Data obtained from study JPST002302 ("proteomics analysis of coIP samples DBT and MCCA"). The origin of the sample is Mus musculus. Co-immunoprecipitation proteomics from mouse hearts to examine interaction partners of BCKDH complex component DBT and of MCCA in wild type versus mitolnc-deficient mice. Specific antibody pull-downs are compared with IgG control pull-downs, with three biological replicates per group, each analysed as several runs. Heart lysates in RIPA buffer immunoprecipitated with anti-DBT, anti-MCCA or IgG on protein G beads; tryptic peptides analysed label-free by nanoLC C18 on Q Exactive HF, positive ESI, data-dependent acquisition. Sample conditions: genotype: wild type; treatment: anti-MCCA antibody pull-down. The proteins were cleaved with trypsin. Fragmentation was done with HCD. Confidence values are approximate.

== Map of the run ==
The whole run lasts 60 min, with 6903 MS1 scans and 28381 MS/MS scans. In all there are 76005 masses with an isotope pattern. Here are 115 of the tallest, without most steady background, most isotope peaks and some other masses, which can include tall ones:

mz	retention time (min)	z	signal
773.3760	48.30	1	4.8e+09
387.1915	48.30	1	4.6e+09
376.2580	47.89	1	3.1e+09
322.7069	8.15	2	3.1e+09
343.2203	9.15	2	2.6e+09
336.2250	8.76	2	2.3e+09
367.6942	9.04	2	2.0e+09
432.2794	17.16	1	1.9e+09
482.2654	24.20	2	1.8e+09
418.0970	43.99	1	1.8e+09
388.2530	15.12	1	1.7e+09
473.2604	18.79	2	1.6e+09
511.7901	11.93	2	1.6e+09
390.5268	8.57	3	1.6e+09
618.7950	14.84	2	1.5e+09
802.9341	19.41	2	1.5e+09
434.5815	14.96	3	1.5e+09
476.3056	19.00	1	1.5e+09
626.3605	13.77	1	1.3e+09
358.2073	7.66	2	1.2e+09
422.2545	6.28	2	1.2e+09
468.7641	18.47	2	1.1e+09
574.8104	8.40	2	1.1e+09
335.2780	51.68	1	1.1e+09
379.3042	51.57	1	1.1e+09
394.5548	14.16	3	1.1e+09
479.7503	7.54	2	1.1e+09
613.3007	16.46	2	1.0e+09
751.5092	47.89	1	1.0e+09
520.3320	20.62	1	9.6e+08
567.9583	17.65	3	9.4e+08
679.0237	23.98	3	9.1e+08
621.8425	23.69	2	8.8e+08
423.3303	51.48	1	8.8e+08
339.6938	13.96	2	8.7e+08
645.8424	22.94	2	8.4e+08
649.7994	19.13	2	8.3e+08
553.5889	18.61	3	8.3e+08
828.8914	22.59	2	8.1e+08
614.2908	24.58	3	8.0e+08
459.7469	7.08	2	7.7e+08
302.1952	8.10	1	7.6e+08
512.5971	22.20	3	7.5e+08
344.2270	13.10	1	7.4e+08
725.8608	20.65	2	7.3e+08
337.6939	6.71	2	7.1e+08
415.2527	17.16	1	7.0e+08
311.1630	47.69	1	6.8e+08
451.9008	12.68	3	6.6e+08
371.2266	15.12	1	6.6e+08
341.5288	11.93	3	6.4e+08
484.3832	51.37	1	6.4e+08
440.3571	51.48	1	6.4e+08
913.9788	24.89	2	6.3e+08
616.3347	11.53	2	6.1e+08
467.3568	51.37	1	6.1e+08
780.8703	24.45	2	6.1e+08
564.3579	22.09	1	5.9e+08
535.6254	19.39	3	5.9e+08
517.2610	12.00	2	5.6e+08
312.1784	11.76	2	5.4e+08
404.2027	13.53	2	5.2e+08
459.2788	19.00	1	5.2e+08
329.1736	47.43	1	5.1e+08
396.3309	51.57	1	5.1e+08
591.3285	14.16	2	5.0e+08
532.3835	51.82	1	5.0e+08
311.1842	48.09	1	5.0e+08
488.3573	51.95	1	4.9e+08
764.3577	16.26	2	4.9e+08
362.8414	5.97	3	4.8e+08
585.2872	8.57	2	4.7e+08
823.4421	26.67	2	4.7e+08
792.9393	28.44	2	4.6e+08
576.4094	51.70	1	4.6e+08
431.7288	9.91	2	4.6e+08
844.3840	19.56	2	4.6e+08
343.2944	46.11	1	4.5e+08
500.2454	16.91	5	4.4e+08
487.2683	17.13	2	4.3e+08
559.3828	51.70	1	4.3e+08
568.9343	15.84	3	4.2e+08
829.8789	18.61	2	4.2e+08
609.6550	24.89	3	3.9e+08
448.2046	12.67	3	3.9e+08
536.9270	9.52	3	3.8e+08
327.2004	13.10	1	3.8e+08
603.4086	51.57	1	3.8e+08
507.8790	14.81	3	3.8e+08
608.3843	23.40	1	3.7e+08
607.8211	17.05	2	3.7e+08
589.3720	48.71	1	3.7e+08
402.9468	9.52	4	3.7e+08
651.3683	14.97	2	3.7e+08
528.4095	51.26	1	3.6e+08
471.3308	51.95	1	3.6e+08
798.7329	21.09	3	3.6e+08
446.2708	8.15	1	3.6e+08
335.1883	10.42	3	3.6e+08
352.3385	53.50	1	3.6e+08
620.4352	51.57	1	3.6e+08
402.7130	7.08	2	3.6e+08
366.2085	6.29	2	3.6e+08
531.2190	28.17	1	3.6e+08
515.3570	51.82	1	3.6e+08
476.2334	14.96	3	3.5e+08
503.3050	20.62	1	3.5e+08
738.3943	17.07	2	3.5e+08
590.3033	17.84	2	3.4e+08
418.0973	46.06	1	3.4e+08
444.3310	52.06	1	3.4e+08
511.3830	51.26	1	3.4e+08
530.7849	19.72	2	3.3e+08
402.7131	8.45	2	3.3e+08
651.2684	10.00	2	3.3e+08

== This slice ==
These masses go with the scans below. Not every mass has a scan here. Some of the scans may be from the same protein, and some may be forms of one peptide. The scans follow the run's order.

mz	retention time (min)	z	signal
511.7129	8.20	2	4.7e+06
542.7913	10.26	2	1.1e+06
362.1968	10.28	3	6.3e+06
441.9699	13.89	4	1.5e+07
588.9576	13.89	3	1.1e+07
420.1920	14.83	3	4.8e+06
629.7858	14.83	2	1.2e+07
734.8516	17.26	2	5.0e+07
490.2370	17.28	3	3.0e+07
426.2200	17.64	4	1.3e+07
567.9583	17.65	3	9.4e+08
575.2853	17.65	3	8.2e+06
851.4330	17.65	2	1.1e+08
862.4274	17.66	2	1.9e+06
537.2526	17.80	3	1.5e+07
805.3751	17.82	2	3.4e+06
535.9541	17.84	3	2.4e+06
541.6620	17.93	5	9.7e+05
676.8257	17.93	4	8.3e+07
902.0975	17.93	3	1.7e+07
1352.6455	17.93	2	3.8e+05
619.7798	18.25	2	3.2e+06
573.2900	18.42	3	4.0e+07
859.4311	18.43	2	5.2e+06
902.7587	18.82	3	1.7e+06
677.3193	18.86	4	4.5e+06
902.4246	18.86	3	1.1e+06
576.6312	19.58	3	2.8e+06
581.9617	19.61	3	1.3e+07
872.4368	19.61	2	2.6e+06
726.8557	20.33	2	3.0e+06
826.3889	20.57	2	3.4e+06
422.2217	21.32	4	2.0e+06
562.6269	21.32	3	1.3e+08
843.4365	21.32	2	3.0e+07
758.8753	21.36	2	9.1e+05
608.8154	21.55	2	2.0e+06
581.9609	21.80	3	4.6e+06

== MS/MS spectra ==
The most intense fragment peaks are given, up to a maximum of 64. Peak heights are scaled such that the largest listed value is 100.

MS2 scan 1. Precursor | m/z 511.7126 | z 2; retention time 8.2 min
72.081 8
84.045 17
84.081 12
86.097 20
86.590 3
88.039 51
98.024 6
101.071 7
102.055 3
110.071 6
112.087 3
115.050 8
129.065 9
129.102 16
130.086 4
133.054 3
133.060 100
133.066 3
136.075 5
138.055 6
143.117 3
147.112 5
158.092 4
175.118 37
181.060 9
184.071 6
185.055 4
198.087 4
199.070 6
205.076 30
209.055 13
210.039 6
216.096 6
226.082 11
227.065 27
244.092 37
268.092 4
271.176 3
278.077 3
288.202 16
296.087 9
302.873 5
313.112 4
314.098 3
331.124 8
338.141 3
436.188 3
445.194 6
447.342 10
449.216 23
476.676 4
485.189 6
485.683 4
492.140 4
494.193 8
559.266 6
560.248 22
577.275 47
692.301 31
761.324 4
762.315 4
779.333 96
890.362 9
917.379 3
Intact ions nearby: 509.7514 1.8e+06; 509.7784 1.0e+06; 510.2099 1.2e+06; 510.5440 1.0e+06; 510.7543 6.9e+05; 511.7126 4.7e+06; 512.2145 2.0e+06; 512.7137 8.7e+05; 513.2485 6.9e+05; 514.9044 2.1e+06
Candidates:
#1 DQSDQ(deam)C(cam)LR [0.90]
Protein: Methylcrotonoyl-CoA carboxylase subunit alpha, mitochondrial (Mccc1, Q99MR8)
Peak assignments:
84.045 Q-17 immonium
86.097 L/I immonium
88.039 a(1)
101.071 Q immonium
112.087 R-17 immonium
158.092 y(1)-17
175.118 y(1)
216.096 a(2)
226.082 b(2)-18
227.065 b(2)-17
244.092 b(2)
271.176 y(2)-17
288.202 y(2)
313.112 b(3)-18
314.098 b(3)-17
331.124 b(3)
338.141 y(5)-17^2+
445.194 y(7)-18^2+
492.140 internal SDQ(deam)C(cam)
559.266 y(4)-18
560.248 y(4)-17
577.275 y(4)
692.301 y(5)
761.324 y(6)-18
779.333 y(6)
890.362 y(7)-17

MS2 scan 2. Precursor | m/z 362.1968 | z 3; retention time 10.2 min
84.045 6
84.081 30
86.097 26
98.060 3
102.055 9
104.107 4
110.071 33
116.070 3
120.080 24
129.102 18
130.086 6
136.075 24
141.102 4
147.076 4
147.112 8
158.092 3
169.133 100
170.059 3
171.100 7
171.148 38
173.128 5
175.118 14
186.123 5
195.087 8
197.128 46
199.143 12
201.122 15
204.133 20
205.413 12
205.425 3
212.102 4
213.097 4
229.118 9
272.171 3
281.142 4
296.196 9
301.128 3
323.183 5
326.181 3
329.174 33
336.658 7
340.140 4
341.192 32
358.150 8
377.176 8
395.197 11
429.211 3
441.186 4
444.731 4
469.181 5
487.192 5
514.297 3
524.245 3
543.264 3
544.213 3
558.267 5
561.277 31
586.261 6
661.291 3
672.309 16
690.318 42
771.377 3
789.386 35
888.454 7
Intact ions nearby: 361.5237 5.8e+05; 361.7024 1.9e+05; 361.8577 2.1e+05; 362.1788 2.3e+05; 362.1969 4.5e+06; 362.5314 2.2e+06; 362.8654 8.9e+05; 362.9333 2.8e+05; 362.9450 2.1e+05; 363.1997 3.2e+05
Candidates:
#1 VPVVEGYHGK [0.99]
Protein: Methylcrotonoyl-CoA carboxylase subunit alpha, mitochondrial (Mccc1, Q99MR8)
Peak assignments:
84.045 E-18 immonium
84.081 K-17 immonium
102.055 E immonium
110.071 H immonium
129.102 y(1)-18
130.086 y(1)-17
136.075 Y immonium
147.112 y(1)
169.133 a(2)
171.100 y(3)^2+
171.148 internal VV-28
186.123 y(2)-18
195.087 internal HG
197.128 b(2)
199.143 internal VV
201.122 internal VE-28
204.133 y(2)
229.118 internal VE
281.142 y(5)^2+
296.196 b(3)
301.128 internal YH
323.183 y(3)-18
329.174 y(9)^3+
336.658 y(6)-18^2+
341.192 y(3)
358.150 internal GYH
395.197 y(7)^2+
444.731 y(8)^2+
487.192 internal EGYH
561.277 y(5)
672.309 y(6)-18
690.318 y(6)
771.377 y(7)-18
789.386 y(7)
888.454 y(8)

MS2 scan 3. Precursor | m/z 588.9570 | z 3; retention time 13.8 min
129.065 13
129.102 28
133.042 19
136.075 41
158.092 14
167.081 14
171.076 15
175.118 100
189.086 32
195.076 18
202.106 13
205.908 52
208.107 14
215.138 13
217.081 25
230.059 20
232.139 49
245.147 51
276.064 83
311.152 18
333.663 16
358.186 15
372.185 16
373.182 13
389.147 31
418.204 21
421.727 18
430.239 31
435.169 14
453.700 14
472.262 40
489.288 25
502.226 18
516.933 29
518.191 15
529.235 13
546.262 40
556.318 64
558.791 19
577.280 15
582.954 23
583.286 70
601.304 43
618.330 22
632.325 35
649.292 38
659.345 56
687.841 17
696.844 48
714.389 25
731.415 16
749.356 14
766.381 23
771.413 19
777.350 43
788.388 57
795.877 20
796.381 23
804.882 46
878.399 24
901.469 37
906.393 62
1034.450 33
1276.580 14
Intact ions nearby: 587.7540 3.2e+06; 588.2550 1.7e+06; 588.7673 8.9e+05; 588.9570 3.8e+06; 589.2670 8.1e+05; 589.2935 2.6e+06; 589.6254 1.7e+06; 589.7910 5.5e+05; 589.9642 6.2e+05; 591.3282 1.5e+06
Candidates:
#1 SEREFQEQLESARR [0.99]
Protein: Methylcrotonoyl-CoA carboxylase subunit alpha, mitochondrial (Mccc1, Q99MR8)
Peak assignments:
158.092 y(1)-17
175.118 y(1)
189.086 a(2)
217.081 b(2)
245.147 y(4)^2+
373.182 b(3)
421.727 y(7)-17^2+
430.239 y(7)^2+
453.700 b(7)^2+
472.262 y(4)-17
489.288 y(4)
502.226 b(4)
516.933 y(12)^3+
558.791 y(9)^2+
582.954 precursor-18^3+
583.286 precursor-17^3+
601.304 y(5)-17
618.330 y(5)
632.325 y(10)^2+
649.292 b(5)
687.841 y(11)-18^2+
696.844 y(11)^2+
714.389 y(6)-17
731.415 y(6)
749.356 a(6)
766.381 y(12)-17^2+
777.350 b(6)
795.877 b(13)^2+
796.381 b(13)^2+ isotope
878.399 a(7)
906.393 b(7)
1034.450 b(8)
1276.580 b(10)

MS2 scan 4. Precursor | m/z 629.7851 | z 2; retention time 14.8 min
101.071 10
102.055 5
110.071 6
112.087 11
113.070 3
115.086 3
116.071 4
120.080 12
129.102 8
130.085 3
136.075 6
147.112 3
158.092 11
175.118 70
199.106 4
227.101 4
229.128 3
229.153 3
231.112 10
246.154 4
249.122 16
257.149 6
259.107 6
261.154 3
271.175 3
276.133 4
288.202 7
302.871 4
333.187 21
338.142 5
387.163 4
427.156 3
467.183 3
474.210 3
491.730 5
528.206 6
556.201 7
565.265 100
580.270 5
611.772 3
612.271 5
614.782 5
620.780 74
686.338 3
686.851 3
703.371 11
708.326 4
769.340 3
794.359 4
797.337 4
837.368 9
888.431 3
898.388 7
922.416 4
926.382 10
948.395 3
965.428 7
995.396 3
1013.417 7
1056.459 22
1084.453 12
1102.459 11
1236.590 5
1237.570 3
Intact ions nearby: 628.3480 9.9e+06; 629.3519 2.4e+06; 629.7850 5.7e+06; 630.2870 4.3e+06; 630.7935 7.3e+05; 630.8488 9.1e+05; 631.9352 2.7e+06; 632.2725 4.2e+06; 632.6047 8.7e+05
Candidates:
#1 EFQEQLESAR plus a sodium ion in place of a proton (+21.982 Da), site not determined [0.90]
Protein: Methylcrotonoyl-CoA carboxylase subunit alpha, mitochondrial (Mccc1, Q99MR8)
Peak assignments:
101.071 Q immonium
102.055 a(1)
112.087 R-17 immonium
120.080 F immonium
158.092 y(1)-17
175.118 y(1)
229.128 y(2)-17
246.154 y(2)
249.122 a(2)
259.107 b(2)-18
276.133 internal FQ
333.187 y(3)
387.163 b(3)-18
427.156 internal FQE(na)
491.730 y(8)^2+
528.206 a(4)
556.201 b(4)
565.265 y(9)^2+
620.780 precursor-18^2+
686.338 y(6)-17
703.371 y(6)
797.337 b(6)
837.368 y(7)-17
898.388 a(7)
926.382 b(7)
965.428 y(8)-17
995.396 b(8)-18
1013.417 b(8)
1056.459 a(9)
1084.453 b(9)

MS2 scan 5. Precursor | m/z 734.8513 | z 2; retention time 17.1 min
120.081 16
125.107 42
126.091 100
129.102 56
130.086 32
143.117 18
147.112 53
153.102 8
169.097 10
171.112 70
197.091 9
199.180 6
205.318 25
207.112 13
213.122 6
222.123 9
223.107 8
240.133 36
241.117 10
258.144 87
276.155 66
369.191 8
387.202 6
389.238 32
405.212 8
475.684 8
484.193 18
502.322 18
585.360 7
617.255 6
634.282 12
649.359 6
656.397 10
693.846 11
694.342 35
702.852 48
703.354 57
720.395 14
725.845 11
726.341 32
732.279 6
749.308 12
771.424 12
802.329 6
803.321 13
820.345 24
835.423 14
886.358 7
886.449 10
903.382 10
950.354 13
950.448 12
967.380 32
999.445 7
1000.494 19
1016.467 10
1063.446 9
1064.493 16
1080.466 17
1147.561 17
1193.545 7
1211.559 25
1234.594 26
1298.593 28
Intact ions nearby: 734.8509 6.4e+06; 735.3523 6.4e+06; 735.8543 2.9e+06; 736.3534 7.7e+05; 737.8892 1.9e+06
Candidates:
#1 (ac)-KSFNDDAM(ox)LIEK [0.99]
Protein: Methylcrotonoyl-CoA carboxylase subunit alpha, mitochondrial (Mccc1, Q99MR8)
Peak assignments:
120.081 F immonium
129.102 y(1)-18
130.086 y(1)-17
143.117 a(1)
147.112 y(1)
171.112 b(1)
240.133 b(2)-18
241.117 b(2)-17
258.144 b(2)
276.155 y(2)
387.202 b(3)-18
389.238 y(3)
405.212 b(3)
475.684 b(8)-17^2+
484.193 b(8)^2+
502.322 y(4)
585.360 y(5)-64
617.255 b(5)-17
634.282 b(5)
649.359 y(5)
656.397 y(6)-64
702.852 precursor-64^2+
703.354 precursor-64^2+ isotope
720.395 y(6)
725.845 precursor-18^2+
726.341 precursor-17^2+
732.279 b(6)-17
749.308 b(6)
771.424 y(7)-64
802.329 b(7)-18
803.321 b(7)-17
820.345 b(7)
835.423 y(7)
886.449 y(8)-64
903.382 b(8)-64
950.354 b(8)-17
950.448 y(8)
967.380 b(8)
1000.494 y(9)-64
1016.467 b(9)-64
1063.446 b(9)-17
1064.493 y(9)
1080.466 b(9)
1147.561 y(10)-64
1193.545 b(10)
1211.559 y(10)
1234.594 y(11)-64
1298.593 y(11)

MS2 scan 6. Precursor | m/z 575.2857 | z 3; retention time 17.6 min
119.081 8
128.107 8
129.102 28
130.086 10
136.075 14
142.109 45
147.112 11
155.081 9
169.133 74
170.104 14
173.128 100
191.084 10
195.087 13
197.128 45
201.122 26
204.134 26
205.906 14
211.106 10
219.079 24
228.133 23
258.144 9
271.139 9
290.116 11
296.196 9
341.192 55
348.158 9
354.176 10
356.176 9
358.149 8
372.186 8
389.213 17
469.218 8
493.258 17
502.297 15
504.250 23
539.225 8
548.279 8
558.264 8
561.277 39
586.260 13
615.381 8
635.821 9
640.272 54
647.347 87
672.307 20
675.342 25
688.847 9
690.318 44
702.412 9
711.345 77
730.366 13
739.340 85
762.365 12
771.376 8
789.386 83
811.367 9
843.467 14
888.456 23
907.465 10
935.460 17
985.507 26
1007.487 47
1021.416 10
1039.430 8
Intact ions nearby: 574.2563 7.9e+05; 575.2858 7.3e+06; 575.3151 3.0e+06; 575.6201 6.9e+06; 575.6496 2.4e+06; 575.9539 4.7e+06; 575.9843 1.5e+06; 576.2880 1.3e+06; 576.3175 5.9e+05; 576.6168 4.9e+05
Candidates: no peptide assigned

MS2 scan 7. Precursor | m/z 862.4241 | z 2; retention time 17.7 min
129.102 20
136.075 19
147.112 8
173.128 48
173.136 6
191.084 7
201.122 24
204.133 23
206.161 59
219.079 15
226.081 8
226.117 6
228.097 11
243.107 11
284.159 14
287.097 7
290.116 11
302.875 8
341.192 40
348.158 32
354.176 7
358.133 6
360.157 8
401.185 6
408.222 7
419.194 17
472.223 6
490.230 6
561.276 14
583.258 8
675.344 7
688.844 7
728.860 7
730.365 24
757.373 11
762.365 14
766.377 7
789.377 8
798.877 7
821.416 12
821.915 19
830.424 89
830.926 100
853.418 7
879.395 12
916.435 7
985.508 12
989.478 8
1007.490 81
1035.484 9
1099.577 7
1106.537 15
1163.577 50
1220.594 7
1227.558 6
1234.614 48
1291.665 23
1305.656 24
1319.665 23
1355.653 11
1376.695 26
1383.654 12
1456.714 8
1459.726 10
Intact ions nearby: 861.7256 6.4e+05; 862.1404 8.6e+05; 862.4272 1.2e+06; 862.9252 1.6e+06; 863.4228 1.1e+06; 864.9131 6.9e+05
Relative to scan 2, this peptide measures about 639.27 Da heavier. The peaks in common include that scan's y(1), y(2) and y(3).
Candidates:
#1 SIM(ox)AAAGVPVVEGYHGK and a sodium ion in place of a proton (+21.982 Da), position not fixed by the fragments [0.90]
Protein: Methylcrotonoyl-CoA carboxylase subunit alpha, mitochondrial (Mccc1, Q99MR8)
Peak assignments:
129.102 y(1)-18
136.075 Y immonium
147.112 y(1)
173.128 a(2)
191.084 internal M(ox)A-28
201.122 b(2)
204.133 y(2)
219.079 internal M(ox)A
284.159 b(3)-64
290.116 internal M(ox)AA
341.192 y(3)
348.158 b(3)
401.185 b(4)-18
419.194 b(4)
472.223 b(5)-18
490.230 b(5)
688.844 y(14)^2+
730.365 y(15)-64^2+
762.365 y(15)^2+
789.377 b(16)^2+
830.424 precursor-64^2+
830.926 precursor-64^2+ isotope
853.418 precursor-18^2+
989.478 y(9)-18
1007.490 y(9)
1099.577 b(12)-64
1163.577 b(12)
1220.594 b(13)
1234.614 y(12)
1305.656 y(13)
1355.653 a(14)
1376.695 y(14)
1383.654 b(14)
1456.714 b(15)-64
1459.726 y(15)-64

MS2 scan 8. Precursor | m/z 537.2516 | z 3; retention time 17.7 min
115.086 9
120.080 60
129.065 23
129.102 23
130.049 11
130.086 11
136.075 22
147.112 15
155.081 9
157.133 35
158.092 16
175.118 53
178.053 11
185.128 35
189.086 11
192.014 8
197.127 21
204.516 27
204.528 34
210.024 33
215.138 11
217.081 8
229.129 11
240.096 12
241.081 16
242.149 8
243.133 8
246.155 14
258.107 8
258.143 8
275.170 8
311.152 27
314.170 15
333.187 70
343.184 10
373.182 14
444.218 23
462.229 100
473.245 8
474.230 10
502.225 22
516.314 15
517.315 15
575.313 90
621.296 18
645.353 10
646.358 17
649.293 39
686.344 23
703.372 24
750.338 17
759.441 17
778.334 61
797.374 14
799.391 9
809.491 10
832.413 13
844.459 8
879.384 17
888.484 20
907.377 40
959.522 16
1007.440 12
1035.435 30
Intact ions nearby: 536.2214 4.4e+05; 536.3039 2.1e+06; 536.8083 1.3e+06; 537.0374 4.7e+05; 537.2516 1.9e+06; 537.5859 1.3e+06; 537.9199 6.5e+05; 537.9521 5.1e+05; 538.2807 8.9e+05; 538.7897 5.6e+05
Against scan 3, this peptide measures about 155.12 Da lighter. The peaks in common include scan 3's b(2), b(3), b(4), b(5) and y(1).
Candidates:
#1 SEREFQ(deam)EQLESAR [0.99]
Protein: Methylcrotonoyl-CoA carboxylase subunit alpha, mitochondrial (Mccc1, Q99MR8)
Peak assignments:
120.080 F immonium
158.092 y(1)-17
175.118 y(1)
189.086 a(2)
215.138 internal LE-28
217.081 b(2)
229.129 y(2)-17
240.096 internal EQ-18
242.149 internal QL
243.133 internal LE
246.155 y(2)
258.107 internal EQ
333.187 y(3)
343.184 y(6)-18^2+
373.182 b(3)
444.218 y(4)-18
462.229 y(4)
474.230 a(4)
502.225 b(4)
575.313 y(5)
621.296 a(5)
649.293 b(5)
686.344 y(6)-17
703.372 y(6)
750.338 a(6)
778.334 b(6)
832.413 y(7)
879.384 a(7)
907.377 b(7)
1007.440 a(8)
1035.435 b(8)

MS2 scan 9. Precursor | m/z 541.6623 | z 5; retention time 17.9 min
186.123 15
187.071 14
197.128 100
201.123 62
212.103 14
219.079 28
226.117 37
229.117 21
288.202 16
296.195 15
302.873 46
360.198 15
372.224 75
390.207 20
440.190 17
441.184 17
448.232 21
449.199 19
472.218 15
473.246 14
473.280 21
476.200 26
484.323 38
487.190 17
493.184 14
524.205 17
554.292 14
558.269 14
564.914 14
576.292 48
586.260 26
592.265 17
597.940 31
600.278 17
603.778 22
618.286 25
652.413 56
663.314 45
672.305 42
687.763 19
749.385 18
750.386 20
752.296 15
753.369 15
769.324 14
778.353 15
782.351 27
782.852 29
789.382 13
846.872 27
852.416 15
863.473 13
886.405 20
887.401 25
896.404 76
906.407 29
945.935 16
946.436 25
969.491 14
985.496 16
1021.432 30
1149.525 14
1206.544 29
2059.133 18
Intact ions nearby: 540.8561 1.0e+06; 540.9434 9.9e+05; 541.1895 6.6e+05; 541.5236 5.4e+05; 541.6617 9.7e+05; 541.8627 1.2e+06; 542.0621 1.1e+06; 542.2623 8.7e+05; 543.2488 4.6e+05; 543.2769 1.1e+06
Candidates:
#1 SIM(ox)AAAGVPVVEGYHGKDQSDQC(cam)LR [0.99]
Protein: Methylcrotonoyl-CoA carboxylase subunit alpha, mitochondrial (Mccc1, Q99MR8)
Peak assignments:
201.123 b(2)
288.202 y(2)
296.195 internal VPV
448.232 y(3)
449.199 internal VEGY
472.218 b(5)-18
487.190 internal EGYH
554.292 b(7)-64
564.914 y(14)^3+
576.292 y(4)
597.940 y(15)^3+
600.278 b(7)-18
603.778 y(10)^2+
618.286 b(7)
663.314 y(17)^3+
672.305 y(11)^2+
778.353 y(6)
782.351 y(13)^2+
782.852 y(13)^2+ isotope
846.872 y(14)^2+
887.401 y(15)-18^2+
896.404 y(15)^2+
906.407 y(7)
945.935 y(16)^2+
946.436 y(16)^2+ isotope
1021.432 y(8)
1149.525 y(9)
1206.544 y(10)

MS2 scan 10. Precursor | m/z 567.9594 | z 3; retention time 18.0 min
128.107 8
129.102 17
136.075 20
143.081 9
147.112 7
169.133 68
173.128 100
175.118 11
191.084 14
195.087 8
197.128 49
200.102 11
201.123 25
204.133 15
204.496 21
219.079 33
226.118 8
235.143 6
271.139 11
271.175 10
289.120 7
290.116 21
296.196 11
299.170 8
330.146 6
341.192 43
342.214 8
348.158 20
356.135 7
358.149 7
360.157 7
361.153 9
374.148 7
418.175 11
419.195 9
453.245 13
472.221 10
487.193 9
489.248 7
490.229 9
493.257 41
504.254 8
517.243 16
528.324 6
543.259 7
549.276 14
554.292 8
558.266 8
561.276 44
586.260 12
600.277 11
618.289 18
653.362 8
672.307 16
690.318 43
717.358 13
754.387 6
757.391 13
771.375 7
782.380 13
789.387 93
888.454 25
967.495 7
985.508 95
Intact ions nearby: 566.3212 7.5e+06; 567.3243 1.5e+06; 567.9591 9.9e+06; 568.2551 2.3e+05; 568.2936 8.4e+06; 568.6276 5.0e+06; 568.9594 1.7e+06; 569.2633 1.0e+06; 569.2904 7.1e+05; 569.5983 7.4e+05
Compared with scan 7, the neutral mass is about 21.98 Da lighter. Shared peaks include scan 7's b(2), b(3), b(4), b(5), y(1), y(2) and y(3). Moved by the same mass: that scan's y(9) to 985.508.
Candidates:
#1 SIM(ox)AAAGVPVVEGYHGK [0.99]
Protein: Methylcrotonoyl-CoA carboxylase subunit alpha, mitochondrial (Mccc1, Q99MR8)
Peak assignments:
129.102 y(1)-18
136.075 Y immonium
143.081 internal AA
147.112 y(1)
169.133 internal VP-28
173.128 a(2)
191.084 internal M(ox)A-28
195.087 internal HG
197.128 internal VP
200.102 internal AAG
201.123 b(2)
204.133 y(2)
219.079 internal M(ox)A
271.139 internal AAAG
290.116 internal M(ox)AA
296.196 internal VPV
299.170 internal AAGV
330.146 b(3)-18
341.192 y(3)
348.158 b(3)
358.149 internal GYH
361.153 internal M(ox)AAA
419.195 b(4)
472.221 b(5)-18
487.193 internal EGYH
490.229 b(5)
493.257 y(9)^2+
504.254 y(4)
543.259 b(6)-18
554.292 b(7)-64
600.277 b(7)-18
618.289 b(7)
653.362 b(8)-64
672.307 y(6)-18
690.318 y(6)
717.358 b(8)
771.375 y(7)-18
789.387 y(7)
888.454 y(8)
967.495 y(9)-18
985.508 y(9)

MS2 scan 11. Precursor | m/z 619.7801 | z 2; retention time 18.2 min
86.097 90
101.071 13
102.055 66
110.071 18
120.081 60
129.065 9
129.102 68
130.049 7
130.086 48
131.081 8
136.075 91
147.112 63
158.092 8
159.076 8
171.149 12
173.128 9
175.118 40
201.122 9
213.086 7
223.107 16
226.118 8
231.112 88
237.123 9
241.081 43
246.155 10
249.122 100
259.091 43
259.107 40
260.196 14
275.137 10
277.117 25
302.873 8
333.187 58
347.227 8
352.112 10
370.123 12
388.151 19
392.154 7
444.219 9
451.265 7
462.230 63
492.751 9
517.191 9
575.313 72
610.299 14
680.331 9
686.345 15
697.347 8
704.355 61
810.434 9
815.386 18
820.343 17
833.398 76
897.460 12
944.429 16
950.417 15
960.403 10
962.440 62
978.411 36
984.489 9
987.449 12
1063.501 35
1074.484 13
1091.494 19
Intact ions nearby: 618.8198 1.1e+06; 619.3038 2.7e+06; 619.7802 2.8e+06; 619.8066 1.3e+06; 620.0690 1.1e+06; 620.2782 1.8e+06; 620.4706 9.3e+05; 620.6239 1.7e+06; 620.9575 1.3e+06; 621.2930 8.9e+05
Relative to scan 8, the neutral mass is about 371.19 Da lighter. Shared peaks include that scan's y(1), y(2), y(3), y(4) and y(5).
Candidates:
#1 EFQ(deam)EQ(deam)LESAR [0.99]
Protein: Methylcrotonoyl-CoA carboxylase subunit alpha, mitochondrial (Mccc1, Q99MR8)
Peak assignments:
86.097 L/I immonium
102.055 a(1)
120.081 F immonium
131.081 internal SA-28
158.092 y(1)-17
159.076 internal SA
175.118 y(1)
241.081 internal Q(deam)E-18
246.155 y(2)
249.122 a(2)
259.091 internal Q(deam)E
259.107 b(2)-18
277.117 b(2)
333.187 y(3)
388.151 b(3)-18
444.219 y(4)-18
462.230 y(4)
517.191 b(4)-18
575.313 y(5)
686.345 y(6)-18
704.355 y(6)
815.386 y(7)-18
833.398 y(7)
944.429 y(8)-18
962.440 y(8)
1091.494 y(9)-18

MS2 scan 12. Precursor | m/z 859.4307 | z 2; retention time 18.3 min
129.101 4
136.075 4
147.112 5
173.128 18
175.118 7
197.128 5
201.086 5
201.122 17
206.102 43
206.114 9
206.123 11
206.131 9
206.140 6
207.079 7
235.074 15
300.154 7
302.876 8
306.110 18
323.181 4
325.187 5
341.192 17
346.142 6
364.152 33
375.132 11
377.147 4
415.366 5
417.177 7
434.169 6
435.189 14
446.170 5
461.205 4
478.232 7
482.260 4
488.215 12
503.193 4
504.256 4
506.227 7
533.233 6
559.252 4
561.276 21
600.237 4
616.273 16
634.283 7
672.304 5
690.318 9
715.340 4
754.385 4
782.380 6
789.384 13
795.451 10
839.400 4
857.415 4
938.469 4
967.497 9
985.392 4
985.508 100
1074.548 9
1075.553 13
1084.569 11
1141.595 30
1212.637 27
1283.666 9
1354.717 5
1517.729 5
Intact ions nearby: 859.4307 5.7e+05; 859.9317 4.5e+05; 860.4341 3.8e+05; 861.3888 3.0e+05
Compared with scan 10, the neutral mass is about 15.99 Da heavier. The peaks in common include scan 10's b(2), y(1), y(3), y(4), y(6), y(7) and y(9). Moved by the same mass: that scan's b(3) to 364.152, b(4) to 435.189, b(5) to 506.227, b(7) to 634.283.
Candidates:
#1 SIM(diox)AAAGVPVVEGYHGK [0.90]
Protein: Methylcrotonoyl-CoA carboxylase subunit alpha, mitochondrial (Mccc1, Q99MR8)
Peak assignments:
129.101 y(1)-18
136.075 Y immonium
147.112 y(1)
173.128 a(2)
197.128 internal VP
201.122 b(2)
207.079 internal M(diox)A-28
235.074 internal M(diox)A
306.110 internal M(diox)AA
323.181 y(3)-18
325.187 internal AGVP
341.192 y(3)
346.142 b(3)-18
364.152 b(3)
377.147 internal M(diox)AAA
417.177 b(4)-18
435.189 b(4)
478.232 a(5)
482.260 internal PVVEG
488.215 b(5)-18
504.256 y(4)
506.227 b(5)
559.252 b(6)-18
561.276 y(5)
616.273 b(7)-18
634.283 b(7)
672.304 y(6)-18
690.318 y(6)
715.340 b(8)-18
789.384 y(7)
967.497 y(9)-18
985.508 y(9)
1084.569 y(10)
1141.595 y(11)
1212.637 y(12)
1283.666 y(13)
1354.717 y(14)
1517.729 y(15)

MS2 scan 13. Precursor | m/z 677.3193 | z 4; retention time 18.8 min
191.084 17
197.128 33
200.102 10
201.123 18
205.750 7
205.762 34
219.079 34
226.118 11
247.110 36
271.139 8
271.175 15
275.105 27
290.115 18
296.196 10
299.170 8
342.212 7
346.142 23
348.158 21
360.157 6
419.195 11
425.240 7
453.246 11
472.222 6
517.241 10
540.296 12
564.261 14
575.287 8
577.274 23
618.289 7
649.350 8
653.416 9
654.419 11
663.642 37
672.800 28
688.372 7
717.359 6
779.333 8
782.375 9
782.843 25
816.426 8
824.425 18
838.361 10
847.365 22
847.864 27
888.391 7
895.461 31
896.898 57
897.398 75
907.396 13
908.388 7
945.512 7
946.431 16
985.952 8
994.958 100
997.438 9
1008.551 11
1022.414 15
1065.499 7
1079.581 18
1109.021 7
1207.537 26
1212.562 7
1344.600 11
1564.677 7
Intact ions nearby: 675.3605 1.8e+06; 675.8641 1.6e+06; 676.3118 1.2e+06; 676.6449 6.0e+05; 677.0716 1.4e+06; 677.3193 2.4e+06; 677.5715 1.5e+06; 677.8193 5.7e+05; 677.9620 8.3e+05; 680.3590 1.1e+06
Candidates:
#1 SIM(ox)AAAGVPVVEGYHGKDQSDQ(deam)C(cam)LR selected as M+1 [0.90]
Protein: Methylcrotonoyl-CoA carboxylase subunit alpha, mitochondrial (Mccc1, Q99MR8)
Peak assignments:
191.084 internal M(ox)A-28
197.128 internal VP
200.102 internal AAG
201.123 b(2)
219.079 internal M(ox)A
271.139 internal AAAG
271.175 y(2)-17
290.115 internal M(ox)AA
296.196 internal VPV
299.170 internal AAGV
348.158 b(3)
419.195 b(4)
425.240 internal PVVE
472.222 b(5)-18
577.274 y(4)
618.289 b(7)
663.642 y(17)^3+
672.800 y(11)^2+
717.359 b(8)
779.333 y(6)
782.843 y(13)^2+
838.361 y(14)-18^2+
847.365 y(14)^2+
847.864 y(14)^2+ isotope
888.391 y(15)-17^2+
895.461 b(10)-18
896.898 y(15)^2+
897.398 y(15)^2+ isotope
907.396 y(7)
946.431 y(16)^2+
985.952 y(17)-18^2+
994.958 y(17)^2+
1022.414 y(8)
1207.537 y(10)
1344.600 y(11)
1564.677 y(13)

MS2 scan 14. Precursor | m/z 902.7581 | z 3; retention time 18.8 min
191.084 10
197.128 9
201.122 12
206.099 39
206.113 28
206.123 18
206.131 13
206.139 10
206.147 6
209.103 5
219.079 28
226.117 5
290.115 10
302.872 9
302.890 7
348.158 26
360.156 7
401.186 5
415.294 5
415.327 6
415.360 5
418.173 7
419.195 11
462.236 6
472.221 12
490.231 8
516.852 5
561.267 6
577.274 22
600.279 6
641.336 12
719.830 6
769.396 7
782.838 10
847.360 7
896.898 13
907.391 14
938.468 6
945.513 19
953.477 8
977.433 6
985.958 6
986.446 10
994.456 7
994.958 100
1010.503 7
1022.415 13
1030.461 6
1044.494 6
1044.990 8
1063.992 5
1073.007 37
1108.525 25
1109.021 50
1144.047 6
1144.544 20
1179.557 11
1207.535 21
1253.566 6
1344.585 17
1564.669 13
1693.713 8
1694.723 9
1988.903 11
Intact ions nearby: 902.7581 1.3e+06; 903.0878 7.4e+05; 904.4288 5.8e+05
Candidates:
#1 SIM(ox)AAAGVPVVEGYHGKDQSDQ(deam)C(cam)LR selected as M+1 [0.90]
Protein: Methylcrotonoyl-CoA carboxylase subunit alpha, mitochondrial (Mccc1, Q99MR8)
Peak assignments:
191.084 internal M(ox)A-28
197.128 internal VP
201.122 b(2)
219.079 internal M(ox)A
290.115 internal M(ox)AA
348.158 b(3)
401.186 b(4)-18
419.195 b(4)
462.236 a(5)
472.221 b(5)-18
490.231 b(5)
561.267 b(6)
577.274 y(4)
600.279 b(7)-18
782.838 y(13)^2+
847.360 y(14)^2+
896.898 y(15)^2+
907.391 y(7)
985.958 y(17)-18^2+
986.446 y(17)-17^2+
994.958 y(17)^2+
1022.415 y(8)
1044.494 y(18)^2+
1044.990 y(18)^2+ isotope
1063.992 y(19)-18^2+
1073.007 y(19)^2+
1108.525 y(20)^2+
1109.021 y(20)^2+ isotope
1144.047 y(21)^2+
1144.544 y(21)^2+ isotope
1179.557 y(22)^2+
1207.535 y(10)
1344.585 y(11)
1564.669 y(13)
1693.713 y(14)
1694.723 y(14) isotope
1988.903 y(17)

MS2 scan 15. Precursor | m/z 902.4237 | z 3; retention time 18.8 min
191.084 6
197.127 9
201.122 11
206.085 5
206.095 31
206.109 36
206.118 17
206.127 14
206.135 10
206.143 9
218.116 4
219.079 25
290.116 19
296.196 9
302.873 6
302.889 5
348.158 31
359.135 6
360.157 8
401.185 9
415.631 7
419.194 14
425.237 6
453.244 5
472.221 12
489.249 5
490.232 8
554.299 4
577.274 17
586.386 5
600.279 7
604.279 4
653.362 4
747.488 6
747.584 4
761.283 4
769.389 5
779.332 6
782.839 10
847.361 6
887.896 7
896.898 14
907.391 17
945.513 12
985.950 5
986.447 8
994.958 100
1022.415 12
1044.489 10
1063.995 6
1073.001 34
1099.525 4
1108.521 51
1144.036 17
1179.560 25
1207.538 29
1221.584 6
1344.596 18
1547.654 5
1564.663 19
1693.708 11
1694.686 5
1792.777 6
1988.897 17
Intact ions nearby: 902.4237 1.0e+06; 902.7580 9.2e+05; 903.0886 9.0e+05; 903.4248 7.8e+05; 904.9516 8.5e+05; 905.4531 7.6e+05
Relative to scan 9, this peptide measures about 0.97 Da heavier. Shared peaks include scan 9's b(2). Moved by the same mass: that scan's y(4) to 577.274, y(6) to 779.332, y(7) to 907.391, y(8) to 1022.415, y(10) to 1207.538.
Candidates:
#1 SIM(ox)AAAGVPVVEGYHGKDQSDQ(deam)C(cam)LR [0.95]
Protein: Methylcrotonoyl-CoA carboxylase subunit alpha, mitochondrial (Mccc1, Q99MR8)
Peak assignments:
191.084 internal M(ox)A-28
197.127 internal VP
201.122 b(2)
219.079 internal M(ox)A
290.116 internal M(ox)AA
296.196 internal VPV
348.158 b(3)
401.185 b(4)-18
419.194 b(4)
425.237 internal PVVE
472.221 b(5)-18
490.232 b(5)
577.274 y(4)
600.279 b(7)-18
653.362 b(8)-64
779.332 y(6)
782.839 y(13)^2+
847.361 y(14)^2+
887.896 y(15)-18^2+
896.898 y(15)^2+
907.391 y(7)
985.950 y(17)-18^2+
986.447 y(17)-17^2+
994.958 y(17)^2+
1022.415 y(8)
1044.489 y(18)^2+
1063.995 y(19)-18^2+
1073.001 y(19)^2+
1099.525 y(20)-18^2+
1108.521 y(20)^2+
1144.036 y(21)^2+
1179.560 y(22)^2+
1207.538 y(10)
1344.596 y(11)
1547.654 y(13)-17
1564.663 y(13)
1693.708 y(14)
1792.777 y(15)
1988.897 y(17)

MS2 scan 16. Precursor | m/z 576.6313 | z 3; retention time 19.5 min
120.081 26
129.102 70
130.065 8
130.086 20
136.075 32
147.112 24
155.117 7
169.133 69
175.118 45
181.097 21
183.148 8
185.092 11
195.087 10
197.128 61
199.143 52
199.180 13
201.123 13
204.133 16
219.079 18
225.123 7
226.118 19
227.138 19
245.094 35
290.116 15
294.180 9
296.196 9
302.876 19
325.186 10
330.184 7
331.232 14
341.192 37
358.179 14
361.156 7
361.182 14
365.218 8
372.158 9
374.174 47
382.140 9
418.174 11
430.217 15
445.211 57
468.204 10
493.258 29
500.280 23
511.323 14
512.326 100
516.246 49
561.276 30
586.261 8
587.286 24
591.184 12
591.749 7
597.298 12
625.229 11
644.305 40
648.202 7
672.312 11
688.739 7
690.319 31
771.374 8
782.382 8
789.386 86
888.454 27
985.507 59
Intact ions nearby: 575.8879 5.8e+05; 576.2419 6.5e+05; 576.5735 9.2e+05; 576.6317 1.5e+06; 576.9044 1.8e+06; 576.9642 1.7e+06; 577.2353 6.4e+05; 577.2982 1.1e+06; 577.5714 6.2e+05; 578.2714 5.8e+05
Relative to scan 10, this peptide measures about 26.02 Da heavier. The peaks in common include that scan's y(1), y(2), y(3), y(6), y(7), y(8), y(9) and y(9)^2+. Moved by the same mass: scan 10's b(2) to 227.138, b(3) to 374.174, b(4) to 445.211, b(5) to 516.246, b(7) to 644.305.
Candidates:
#1 (+26)-SIM(ox)AAAGVPVVEGYHGK [0.90]
Protein: Methylcrotonoyl-CoA carboxylase subunit alpha, mitochondrial (Mccc1, Q99MR8)
Peak assignments:
129.102 y(1)-18
130.086 y(1)-17
136.075 Y immonium
147.112 y(1)
169.133 internal VP-28
195.087 internal HG
197.128 internal VP
199.143 a(2)
204.133 y(2)
219.079 internal M(ox)A
227.138 b(2)
290.116 internal M(ox)AA
296.196 internal VPV
325.186 internal AGVP
341.192 y(3)
361.156 internal M(ox)AAA
374.174 b(3)
445.211 b(4)
493.258 y(9)^2+
516.246 b(5)
561.276 y(5)
587.286 b(6)
644.305 b(7)
672.312 y(6)-18
690.319 y(6)
771.374 y(7)-18
782.382 b(16)-18^2+
789.386 y(7)
888.454 y(8)
985.507 y(9)

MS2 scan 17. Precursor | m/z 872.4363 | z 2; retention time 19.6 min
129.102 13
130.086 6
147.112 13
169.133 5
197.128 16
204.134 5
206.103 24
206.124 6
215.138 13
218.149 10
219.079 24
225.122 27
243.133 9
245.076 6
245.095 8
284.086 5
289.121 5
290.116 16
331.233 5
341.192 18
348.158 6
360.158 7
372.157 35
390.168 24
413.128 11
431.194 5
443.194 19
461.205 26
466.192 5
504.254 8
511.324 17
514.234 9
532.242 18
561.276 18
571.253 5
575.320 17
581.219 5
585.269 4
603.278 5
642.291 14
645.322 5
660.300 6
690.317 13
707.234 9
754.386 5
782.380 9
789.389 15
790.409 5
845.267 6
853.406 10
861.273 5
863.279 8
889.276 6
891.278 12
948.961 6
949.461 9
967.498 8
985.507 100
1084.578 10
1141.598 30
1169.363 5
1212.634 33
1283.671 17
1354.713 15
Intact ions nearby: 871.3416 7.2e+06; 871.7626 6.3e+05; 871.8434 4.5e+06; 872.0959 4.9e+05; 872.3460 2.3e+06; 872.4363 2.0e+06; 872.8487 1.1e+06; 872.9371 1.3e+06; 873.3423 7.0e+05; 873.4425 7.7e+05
Relative to scan 10, the neutral mass is about 42.00 Da heavier. Shared peaks include that scan's y(1), y(2), y(3), y(4), y(6), y(7) and y(9). Moved by the same mass: that scan's b(3) to 390.168, b(4) to 461.205, b(5) to 532.242, b(7) to 660.300.
Candidates:
#1 (ac)-SIM(ox)AAAGVPVVEGYHGK [0.85]
Protein: Methylcrotonoyl-CoA carboxylase subunit alpha, mitochondrial (Mccc1, Q99MR8)
Peak assignments:
129.102 y(1)-18
130.086 y(1)-17
147.112 y(1)
169.133 internal VP-28
197.128 internal VP
204.134 y(2)
215.138 a(2)
219.079 internal M(ox)A
225.122 b(2)-18
243.133 b(2)
290.116 internal M(ox)AA
341.192 y(3)
372.157 b(3)-18
390.168 b(3)
443.194 b(4)-18
461.205 b(4)
504.254 y(4)
514.234 b(5)-18
532.242 b(5)
561.276 y(5)
585.269 b(6)-18
603.278 b(6)
642.291 b(7)-18
645.322 internal PVVEGY
660.300 b(7)
690.317 y(6)
789.389 y(7)
967.498 y(9)-18
985.507 y(9)
1084.578 y(10)
1141.598 y(11)
1212.634 y(12)
1283.671 y(13)
1354.713 y(14)

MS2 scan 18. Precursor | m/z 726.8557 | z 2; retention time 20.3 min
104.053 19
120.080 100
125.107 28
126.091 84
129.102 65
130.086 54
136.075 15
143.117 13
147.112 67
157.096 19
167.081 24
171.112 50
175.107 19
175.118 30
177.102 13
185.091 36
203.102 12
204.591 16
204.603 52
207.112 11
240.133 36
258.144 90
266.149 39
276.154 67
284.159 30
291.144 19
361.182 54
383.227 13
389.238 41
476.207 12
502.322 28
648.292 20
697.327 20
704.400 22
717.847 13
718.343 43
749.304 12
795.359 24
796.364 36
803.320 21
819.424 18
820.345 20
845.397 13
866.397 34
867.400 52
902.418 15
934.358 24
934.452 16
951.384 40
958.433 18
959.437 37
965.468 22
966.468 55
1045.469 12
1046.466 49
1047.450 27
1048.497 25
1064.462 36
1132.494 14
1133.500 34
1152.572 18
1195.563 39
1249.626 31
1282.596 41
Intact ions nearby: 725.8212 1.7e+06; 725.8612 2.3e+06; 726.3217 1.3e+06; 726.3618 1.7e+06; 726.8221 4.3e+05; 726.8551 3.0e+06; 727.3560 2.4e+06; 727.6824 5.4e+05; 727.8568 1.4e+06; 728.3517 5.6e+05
Compared with scan 5, the neutral mass is about 15.99 Da lighter. Recurring here: scan 5's b(1), b(2), b(6), b(7), y(1), y(2), y(3) and y(4). Shifted by that mass: that scan's b(8) to 951.384, b(9) to 1064.462, y(6) to 704.400, y(7) to 819.424, y(8) to 934.452.
Candidates:
#1 (ac)-KSFNDDAMLIEK [0.98]
Protein: Methylcrotonoyl-CoA carboxylase subunit alpha, mitochondrial (Mccc1, Q99MR8)
Peak assignments:
104.053 M immonium
120.080 F immonium
129.102 y(1)-18
130.086 y(1)-17
143.117 a(1)
147.112 y(1)
171.112 b(1)
240.133 b(2)-18
258.144 b(2)
276.154 y(2)
389.238 y(3)
502.322 y(4)
704.400 y(6)
717.847 precursor-18^2+
718.343 precursor-17^2+
749.304 b(6)
803.320 b(7)-17
819.424 y(7)
820.345 b(7)
934.358 b(8)-17
934.452 y(8)
951.384 b(8)
1046.466 b(9)-18
1047.450 b(9)-17
1048.497 y(9)
1064.462 b(9)
1195.563 y(10)
1282.596 y(11)
Further peaks fit a co-eluting peptide: TTPSVVAFTADGER, 2+, precursor 725.86. Ions: y(1) 175.118, b(2) 203.102, y(3) 361.182, y(4) 476.207, y(6) 648.292, y(7) 795.359, y(8) 866.397, y(9) 965.468

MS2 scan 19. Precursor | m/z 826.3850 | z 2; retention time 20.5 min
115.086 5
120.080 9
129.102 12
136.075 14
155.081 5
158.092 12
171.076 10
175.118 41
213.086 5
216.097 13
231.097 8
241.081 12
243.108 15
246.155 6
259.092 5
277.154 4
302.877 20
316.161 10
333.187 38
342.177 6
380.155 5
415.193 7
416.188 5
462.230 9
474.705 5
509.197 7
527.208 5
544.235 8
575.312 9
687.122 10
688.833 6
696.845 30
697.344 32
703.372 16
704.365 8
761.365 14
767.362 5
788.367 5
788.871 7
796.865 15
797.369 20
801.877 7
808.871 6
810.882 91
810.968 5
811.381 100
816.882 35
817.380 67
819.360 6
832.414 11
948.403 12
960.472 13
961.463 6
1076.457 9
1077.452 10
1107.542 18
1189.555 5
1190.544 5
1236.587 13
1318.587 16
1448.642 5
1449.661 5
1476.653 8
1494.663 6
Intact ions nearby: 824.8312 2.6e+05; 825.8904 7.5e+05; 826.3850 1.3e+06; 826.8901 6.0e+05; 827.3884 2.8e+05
Compared with scan 8, the neutral mass is about 42.02 Da heavier. The peaks in common include that scan's y(1), y(2), y(3), y(4), y(5), y(6) and y(7). Shifted by that mass: scan 8's b(8) to 1077.452.
Candidates:
#1 (carb)-SEREFQEQLESAR [0.90]
Protein: Methylcrotonoyl-CoA carboxylase subunit alpha, mitochondrial (Mccc1, Q99MR8)
Peak assignments:
120.080 F immonium
158.092 y(1)-17
175.118 y(1)
246.155 y(2)
316.161 y(3)-17
333.187 y(3)
415.193 internal ERE
416.188 b(3)
462.230 y(4)
575.312 y(5)
696.845 y(11)^2+
697.344 y(11)^2+ isotope
703.372 y(6)
761.365 y(12)^2+
817.380 precursor-18^2+
832.414 y(7)
960.472 y(8)
1077.452 b(8)
1107.542 y(9)
1190.544 b(9)
1236.587 y(10)

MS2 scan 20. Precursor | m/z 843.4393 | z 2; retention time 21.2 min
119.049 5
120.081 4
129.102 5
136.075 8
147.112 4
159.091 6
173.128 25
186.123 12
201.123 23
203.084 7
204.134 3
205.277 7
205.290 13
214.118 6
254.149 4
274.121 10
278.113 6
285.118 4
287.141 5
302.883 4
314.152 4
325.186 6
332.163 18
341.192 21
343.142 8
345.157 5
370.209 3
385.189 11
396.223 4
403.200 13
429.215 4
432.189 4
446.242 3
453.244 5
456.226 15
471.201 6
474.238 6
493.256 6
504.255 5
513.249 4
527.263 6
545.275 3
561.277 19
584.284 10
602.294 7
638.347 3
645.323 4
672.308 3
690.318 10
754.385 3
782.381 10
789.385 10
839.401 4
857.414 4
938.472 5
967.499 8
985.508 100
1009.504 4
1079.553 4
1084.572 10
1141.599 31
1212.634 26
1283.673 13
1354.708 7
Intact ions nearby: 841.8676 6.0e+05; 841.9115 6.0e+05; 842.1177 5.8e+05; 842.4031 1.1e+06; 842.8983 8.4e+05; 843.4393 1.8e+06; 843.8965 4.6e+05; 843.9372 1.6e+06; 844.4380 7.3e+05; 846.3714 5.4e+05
Relative to scan 10, the neutral mass is about 15.99 Da lighter. The peaks in common include scan 10's y(1), y(2), y(3), y(4), y(6), y(7), y(9) and y(9)^2+. Shifted by that mass: scan 10's b(3) to 332.163, b(4) to 403.200, b(5) to 474.238, b(7) to 602.294.
Candidates:
#1 SIMAAAGVPVVEGYHGK [0.99]
Protein: Methylcrotonoyl-CoA carboxylase subunit alpha, mitochondrial (Mccc1, Q99MR8)
Peak assignments:
129.102 y(1)-18
136.075 Y immonium
147.112 y(1)
173.128 a(2)
186.123 y(2)-18
201.123 b(2)
203.084 internal MA
204.134 y(2)
214.118 internal AAA
254.149 internal GVP
274.121 internal MAA
314.152 b(3)-18
325.186 internal AGVP
332.163 b(3)
341.192 y(3)
345.157 internal MAAA
385.189 b(4)-18
403.200 b(4)
446.242 a(5)
456.226 b(5)-18
474.238 b(5)
493.256 y(9)^2+
504.255 y(4)
527.263 b(6)-18
545.275 b(6)
561.277 y(5)
584.284 b(7)-18
602.294 b(7)
645.323 internal PVVEGY
672.308 y(6)-18
690.318 y(6)
789.385 y(7)
967.499 y(9)-18
985.508 y(9)
1084.572 y(10)
1141.599 y(11)
1212.634 y(12)
1283.673 y(13)
1354.708 y(14)

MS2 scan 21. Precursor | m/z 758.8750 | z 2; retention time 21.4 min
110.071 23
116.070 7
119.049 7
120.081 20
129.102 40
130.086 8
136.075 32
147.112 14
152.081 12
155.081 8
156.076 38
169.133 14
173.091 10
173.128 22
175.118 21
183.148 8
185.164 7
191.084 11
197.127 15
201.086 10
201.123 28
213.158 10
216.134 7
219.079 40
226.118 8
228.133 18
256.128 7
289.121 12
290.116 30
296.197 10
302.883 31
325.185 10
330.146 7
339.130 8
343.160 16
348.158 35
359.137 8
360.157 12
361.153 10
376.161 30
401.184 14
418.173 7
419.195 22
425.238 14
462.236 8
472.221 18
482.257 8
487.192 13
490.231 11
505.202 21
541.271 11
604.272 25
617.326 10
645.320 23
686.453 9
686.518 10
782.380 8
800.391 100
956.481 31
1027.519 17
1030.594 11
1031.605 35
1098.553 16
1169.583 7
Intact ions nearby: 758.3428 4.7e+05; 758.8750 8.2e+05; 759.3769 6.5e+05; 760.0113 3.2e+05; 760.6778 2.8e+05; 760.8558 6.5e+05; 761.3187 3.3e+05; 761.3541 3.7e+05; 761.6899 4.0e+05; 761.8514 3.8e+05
Relative to scan 10, the neutral mass is about 185.12 Da lighter. Recurring here: scan 10's b(2), b(3), b(4) and b(5). Shifted by that mass: scan 10's y(3) to 156.076 (y(1) here), y(6) to 505.202 (y(4) here), y(7) to 604.272 (y(5) here), y(9) to 800.391 (y(7) here).
Candidates:
#1 SIM(ox)AAAGVPVVEGYH [0.99]
Protein: Methylcrotonoyl-CoA carboxylase subunit alpha, mitochondrial (Mccc1, Q99MR8)
Peak assignments:
110.071 H immonium
136.075 Y immonium
156.076 y(1)
169.133 internal VP-28
173.128 a(2)
191.084 internal M(ox)A-28
197.127 internal VP
201.123 b(2)
219.079 internal M(ox)A
228.133 internal AGV
290.116 internal M(ox)AA
296.197 internal VPV
325.185 internal AGVP
330.146 b(3)-18
348.158 b(3)
361.153 internal M(ox)AAA
376.161 y(3)
401.184 b(4)-18
419.195 b(4)
425.238 internal PVVE
462.236 a(5)
472.221 b(5)-18
482.257 internal PVVEG
487.192 y(4)-18
490.231 b(5)
505.202 y(4)
604.272 y(5)
645.320 internal PVVEGY
782.380 y(7)-18
800.391 y(7)
956.481 y(9)
1027.519 y(10)
1098.553 y(11)
1169.583 y(12)

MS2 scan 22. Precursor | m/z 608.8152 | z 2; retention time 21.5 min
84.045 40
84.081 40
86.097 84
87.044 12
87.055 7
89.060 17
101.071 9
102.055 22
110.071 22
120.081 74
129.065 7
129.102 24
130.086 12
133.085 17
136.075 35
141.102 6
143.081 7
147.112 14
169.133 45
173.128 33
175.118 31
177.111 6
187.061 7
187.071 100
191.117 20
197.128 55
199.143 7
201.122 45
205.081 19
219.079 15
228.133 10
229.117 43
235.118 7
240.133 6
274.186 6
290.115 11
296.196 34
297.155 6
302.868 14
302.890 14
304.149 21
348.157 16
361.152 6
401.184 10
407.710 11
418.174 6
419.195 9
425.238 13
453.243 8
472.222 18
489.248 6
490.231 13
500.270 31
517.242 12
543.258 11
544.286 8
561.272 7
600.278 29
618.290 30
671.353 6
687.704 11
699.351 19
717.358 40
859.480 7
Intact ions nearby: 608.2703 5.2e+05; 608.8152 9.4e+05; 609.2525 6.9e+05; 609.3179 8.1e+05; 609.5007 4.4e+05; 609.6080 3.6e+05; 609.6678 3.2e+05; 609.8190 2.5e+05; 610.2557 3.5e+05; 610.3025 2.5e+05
Against scan 21, the neutral mass is about 300.12 Da lighter. Shared peaks include scan 21's b(2), b(3), b(4) and b(5). Moved by the same mass: that scan's y(4) to 205.081 (y(2) here), y(5) to 304.149 (y(3) here), y(7) to 500.270 (y(5) here).
Candidates:
#1 SIM(ox)AAAGVPVVEG [0.99]
Protein: Methylcrotonoyl-CoA carboxylase subunit alpha, mitochondrial (Mccc1, Q99MR8)
Peak assignments:
84.045 E-18 immonium
86.097 L/I immonium
101.071 internal AG-28
102.055 E immonium
129.065 internal AG
143.081 internal AA
169.133 internal VP-28
173.128 a(2)
187.071 y(2)-18
197.128 internal VP
199.143 internal VV
201.122 b(2)
205.081 y(2)
219.079 internal M(ox)A
228.133 internal AGV
229.117 internal VE
290.115 internal M(ox)AA
296.196 internal VPV
304.149 y(3)
348.157 b(3)
361.152 internal M(ox)AAA
401.184 b(4)-18
419.195 b(4)
425.238 internal PVVE
472.222 b(5)-18
490.231 b(5)
500.270 y(5)
543.258 b(6)-18
561.272 b(6)
600.278 b(7)-18
618.290 b(7)
699.351 b(8)-18
717.358 b(8)

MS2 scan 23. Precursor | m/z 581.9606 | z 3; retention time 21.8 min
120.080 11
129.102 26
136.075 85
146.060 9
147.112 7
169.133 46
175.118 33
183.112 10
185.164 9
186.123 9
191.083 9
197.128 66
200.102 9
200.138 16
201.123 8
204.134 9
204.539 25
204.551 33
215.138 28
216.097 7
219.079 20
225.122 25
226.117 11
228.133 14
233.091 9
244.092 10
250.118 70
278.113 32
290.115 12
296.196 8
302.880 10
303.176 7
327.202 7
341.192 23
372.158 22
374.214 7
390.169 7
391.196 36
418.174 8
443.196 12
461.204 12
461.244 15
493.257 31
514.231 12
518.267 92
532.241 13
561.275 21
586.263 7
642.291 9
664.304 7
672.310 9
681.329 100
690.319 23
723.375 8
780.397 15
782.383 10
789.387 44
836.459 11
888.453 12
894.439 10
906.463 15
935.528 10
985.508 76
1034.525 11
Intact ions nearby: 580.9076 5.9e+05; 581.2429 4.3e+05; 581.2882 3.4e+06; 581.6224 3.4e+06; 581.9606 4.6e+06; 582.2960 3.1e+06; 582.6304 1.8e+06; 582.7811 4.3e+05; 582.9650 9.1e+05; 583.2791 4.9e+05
Same neutral mass as scan 17, in a different charge state, but 2 min later. The peaks in common include scan 17's b(5), y(1), y(2), y(3), y(5), y(6), y(7) and y(9).
Candidates:
#1 (ac)-SIM(ox)AAAGVPVVEGYHGK [0.85]
Protein: Methylcrotonoyl-CoA carboxylase subunit alpha, mitochondrial (Mccc1, Q99MR8)
Peak assignments:
129.102 y(1)-18
136.075 Y immonium
147.112 y(1)
186.123 y(2)-18
200.102 internal AAG
204.134 y(2)
215.138 a(2)
225.122 b(2)-18
228.133 internal AGV
290.115 internal M(ox)AA
296.196 internal VPV
341.192 y(3)
372.158 b(3)-18
390.169 b(3)
443.196 b(4)-18
461.204 b(4)
493.257 y(9)^2+
514.231 b(5)-18
532.241 b(5)
561.275 y(5)
642.291 b(7)-18
672.310 y(6)-18
690.319 y(6)
789.387 y(7)
888.453 y(8)
985.508 y(9)

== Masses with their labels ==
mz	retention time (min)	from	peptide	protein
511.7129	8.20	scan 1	DQSDQ(deam)C(cam)LR	Mccc1
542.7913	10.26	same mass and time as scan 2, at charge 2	VPVVEGYHGK	Mccc1
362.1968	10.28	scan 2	VPVVEGYHGK	Mccc1
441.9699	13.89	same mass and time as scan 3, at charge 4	SEREFQEQLESARR	Mccc1
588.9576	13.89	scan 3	SEREFQEQLESARR	Mccc1
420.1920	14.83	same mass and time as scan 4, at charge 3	EFQEQLESAR with a sodium ion in place of a proton (+21.982 Da) (unlocalised)	Mccc1
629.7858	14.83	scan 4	EFQEQLESAR with a sodium ion in place of a proton (+21.982 Da); the site is not settled	Mccc1
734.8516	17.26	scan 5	(ac)-KSFNDDAM(ox)LIEK	Mccc1
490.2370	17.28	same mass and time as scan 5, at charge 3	(ac)-KSFNDDAM(ox)LIEK	Mccc1
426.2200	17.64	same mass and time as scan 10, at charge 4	SIM(ox)AAAGVPVVEGYHGK	Mccc1
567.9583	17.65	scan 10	SIM(ox)AAAGVPVVEGYHGK	Mccc1
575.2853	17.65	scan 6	not assigned	-
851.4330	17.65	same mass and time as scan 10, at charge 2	SIM(ox)AAAGVPVVEGYHGK	Mccc1
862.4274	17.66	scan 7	SIM(ox)AAAGVPVVEGYHGK, carrying a sodium ion in place of a proton (+21.982 Da) at an undetermined site	Mccc1
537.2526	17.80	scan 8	SEREFQ(deam)EQLESAR	Mccc1
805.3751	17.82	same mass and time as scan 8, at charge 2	SEREFQ(deam)EQLESAR	Mccc1
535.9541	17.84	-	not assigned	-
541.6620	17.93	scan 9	SIM(ox)AAAGVPVVEGYHGKDQSDQC(cam)LR	Mccc1
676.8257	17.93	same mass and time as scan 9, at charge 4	SIM(ox)AAAGVPVVEGYHGKDQSDQC(cam)LR	Mccc1
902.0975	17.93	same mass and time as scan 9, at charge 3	SIM(ox)AAAGVPVVEGYHGKDQSDQC(cam)LR	Mccc1
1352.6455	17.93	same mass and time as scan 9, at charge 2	SIM(ox)AAAGVPVVEGYHGKDQSDQC(cam)LR	Mccc1
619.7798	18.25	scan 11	EFQ(deam)EQ(deam)LESAR	Mccc1
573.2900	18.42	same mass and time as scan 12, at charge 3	SIM(diox)AAAGVPVVEGYHGK	Mccc1
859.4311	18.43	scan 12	SIM(diox)AAAGVPVVEGYHGK	Mccc1
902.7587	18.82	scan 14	SIM(ox)AAAGVPVVEGYHGKDQSDQ(deam)C(cam)LR selected as M+1	Mccc1
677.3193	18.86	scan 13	SIM(ox)AAAGVPVVEGYHGKDQSDQ(deam)C(cam)LR selected as M+1	Mccc1
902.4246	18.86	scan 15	SIM(ox)AAAGVPVVEGYHGKDQSDQ(deam)C(cam)LR	Mccc1
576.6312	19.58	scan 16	(+26)-SIM(ox)AAAGVPVVEGYHGK	Mccc1
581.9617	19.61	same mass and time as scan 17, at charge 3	(ac)-SIM(ox)AAAGVPVVEGYHGK	Mccc1
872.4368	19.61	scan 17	(ac)-SIM(ox)AAAGVPVVEGYHGK	Mccc1
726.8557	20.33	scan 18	(ac)-KSFNDDAMLIEK	Mccc1
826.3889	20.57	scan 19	(carb)-SEREFQEQLESAR	Mccc1
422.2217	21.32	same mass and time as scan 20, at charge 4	SIMAAAGVPVVEGYHGK	Mccc1
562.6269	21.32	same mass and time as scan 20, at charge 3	SIMAAAGVPVVEGYHGK	Mccc1
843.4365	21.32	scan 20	SIMAAAGVPVVEGYHGK	Mccc1
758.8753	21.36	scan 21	SIM(ox)AAAGVPVVEGYH	Mccc1
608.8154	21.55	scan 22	SIM(ox)AAAGVPVVEG	Mccc1
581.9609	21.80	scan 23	(ac)-SIM(ox)AAAGVPVVEGYHGK	Mccc1

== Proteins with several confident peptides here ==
- Scans 1, 2, 3, 4, 5, 7, 8, 9, 10, 11, 12, 13, 14, 15, 16, 17, 18, 19, 20, 21, 22 and 23: 10 peptides of Methylcrotonoyl-CoA carboxylase subunit alpha, mitochondrial (Mccc1, Q99MR8). These scans cover residues 164-188, 216-229 and 233-244 of its 717 residues.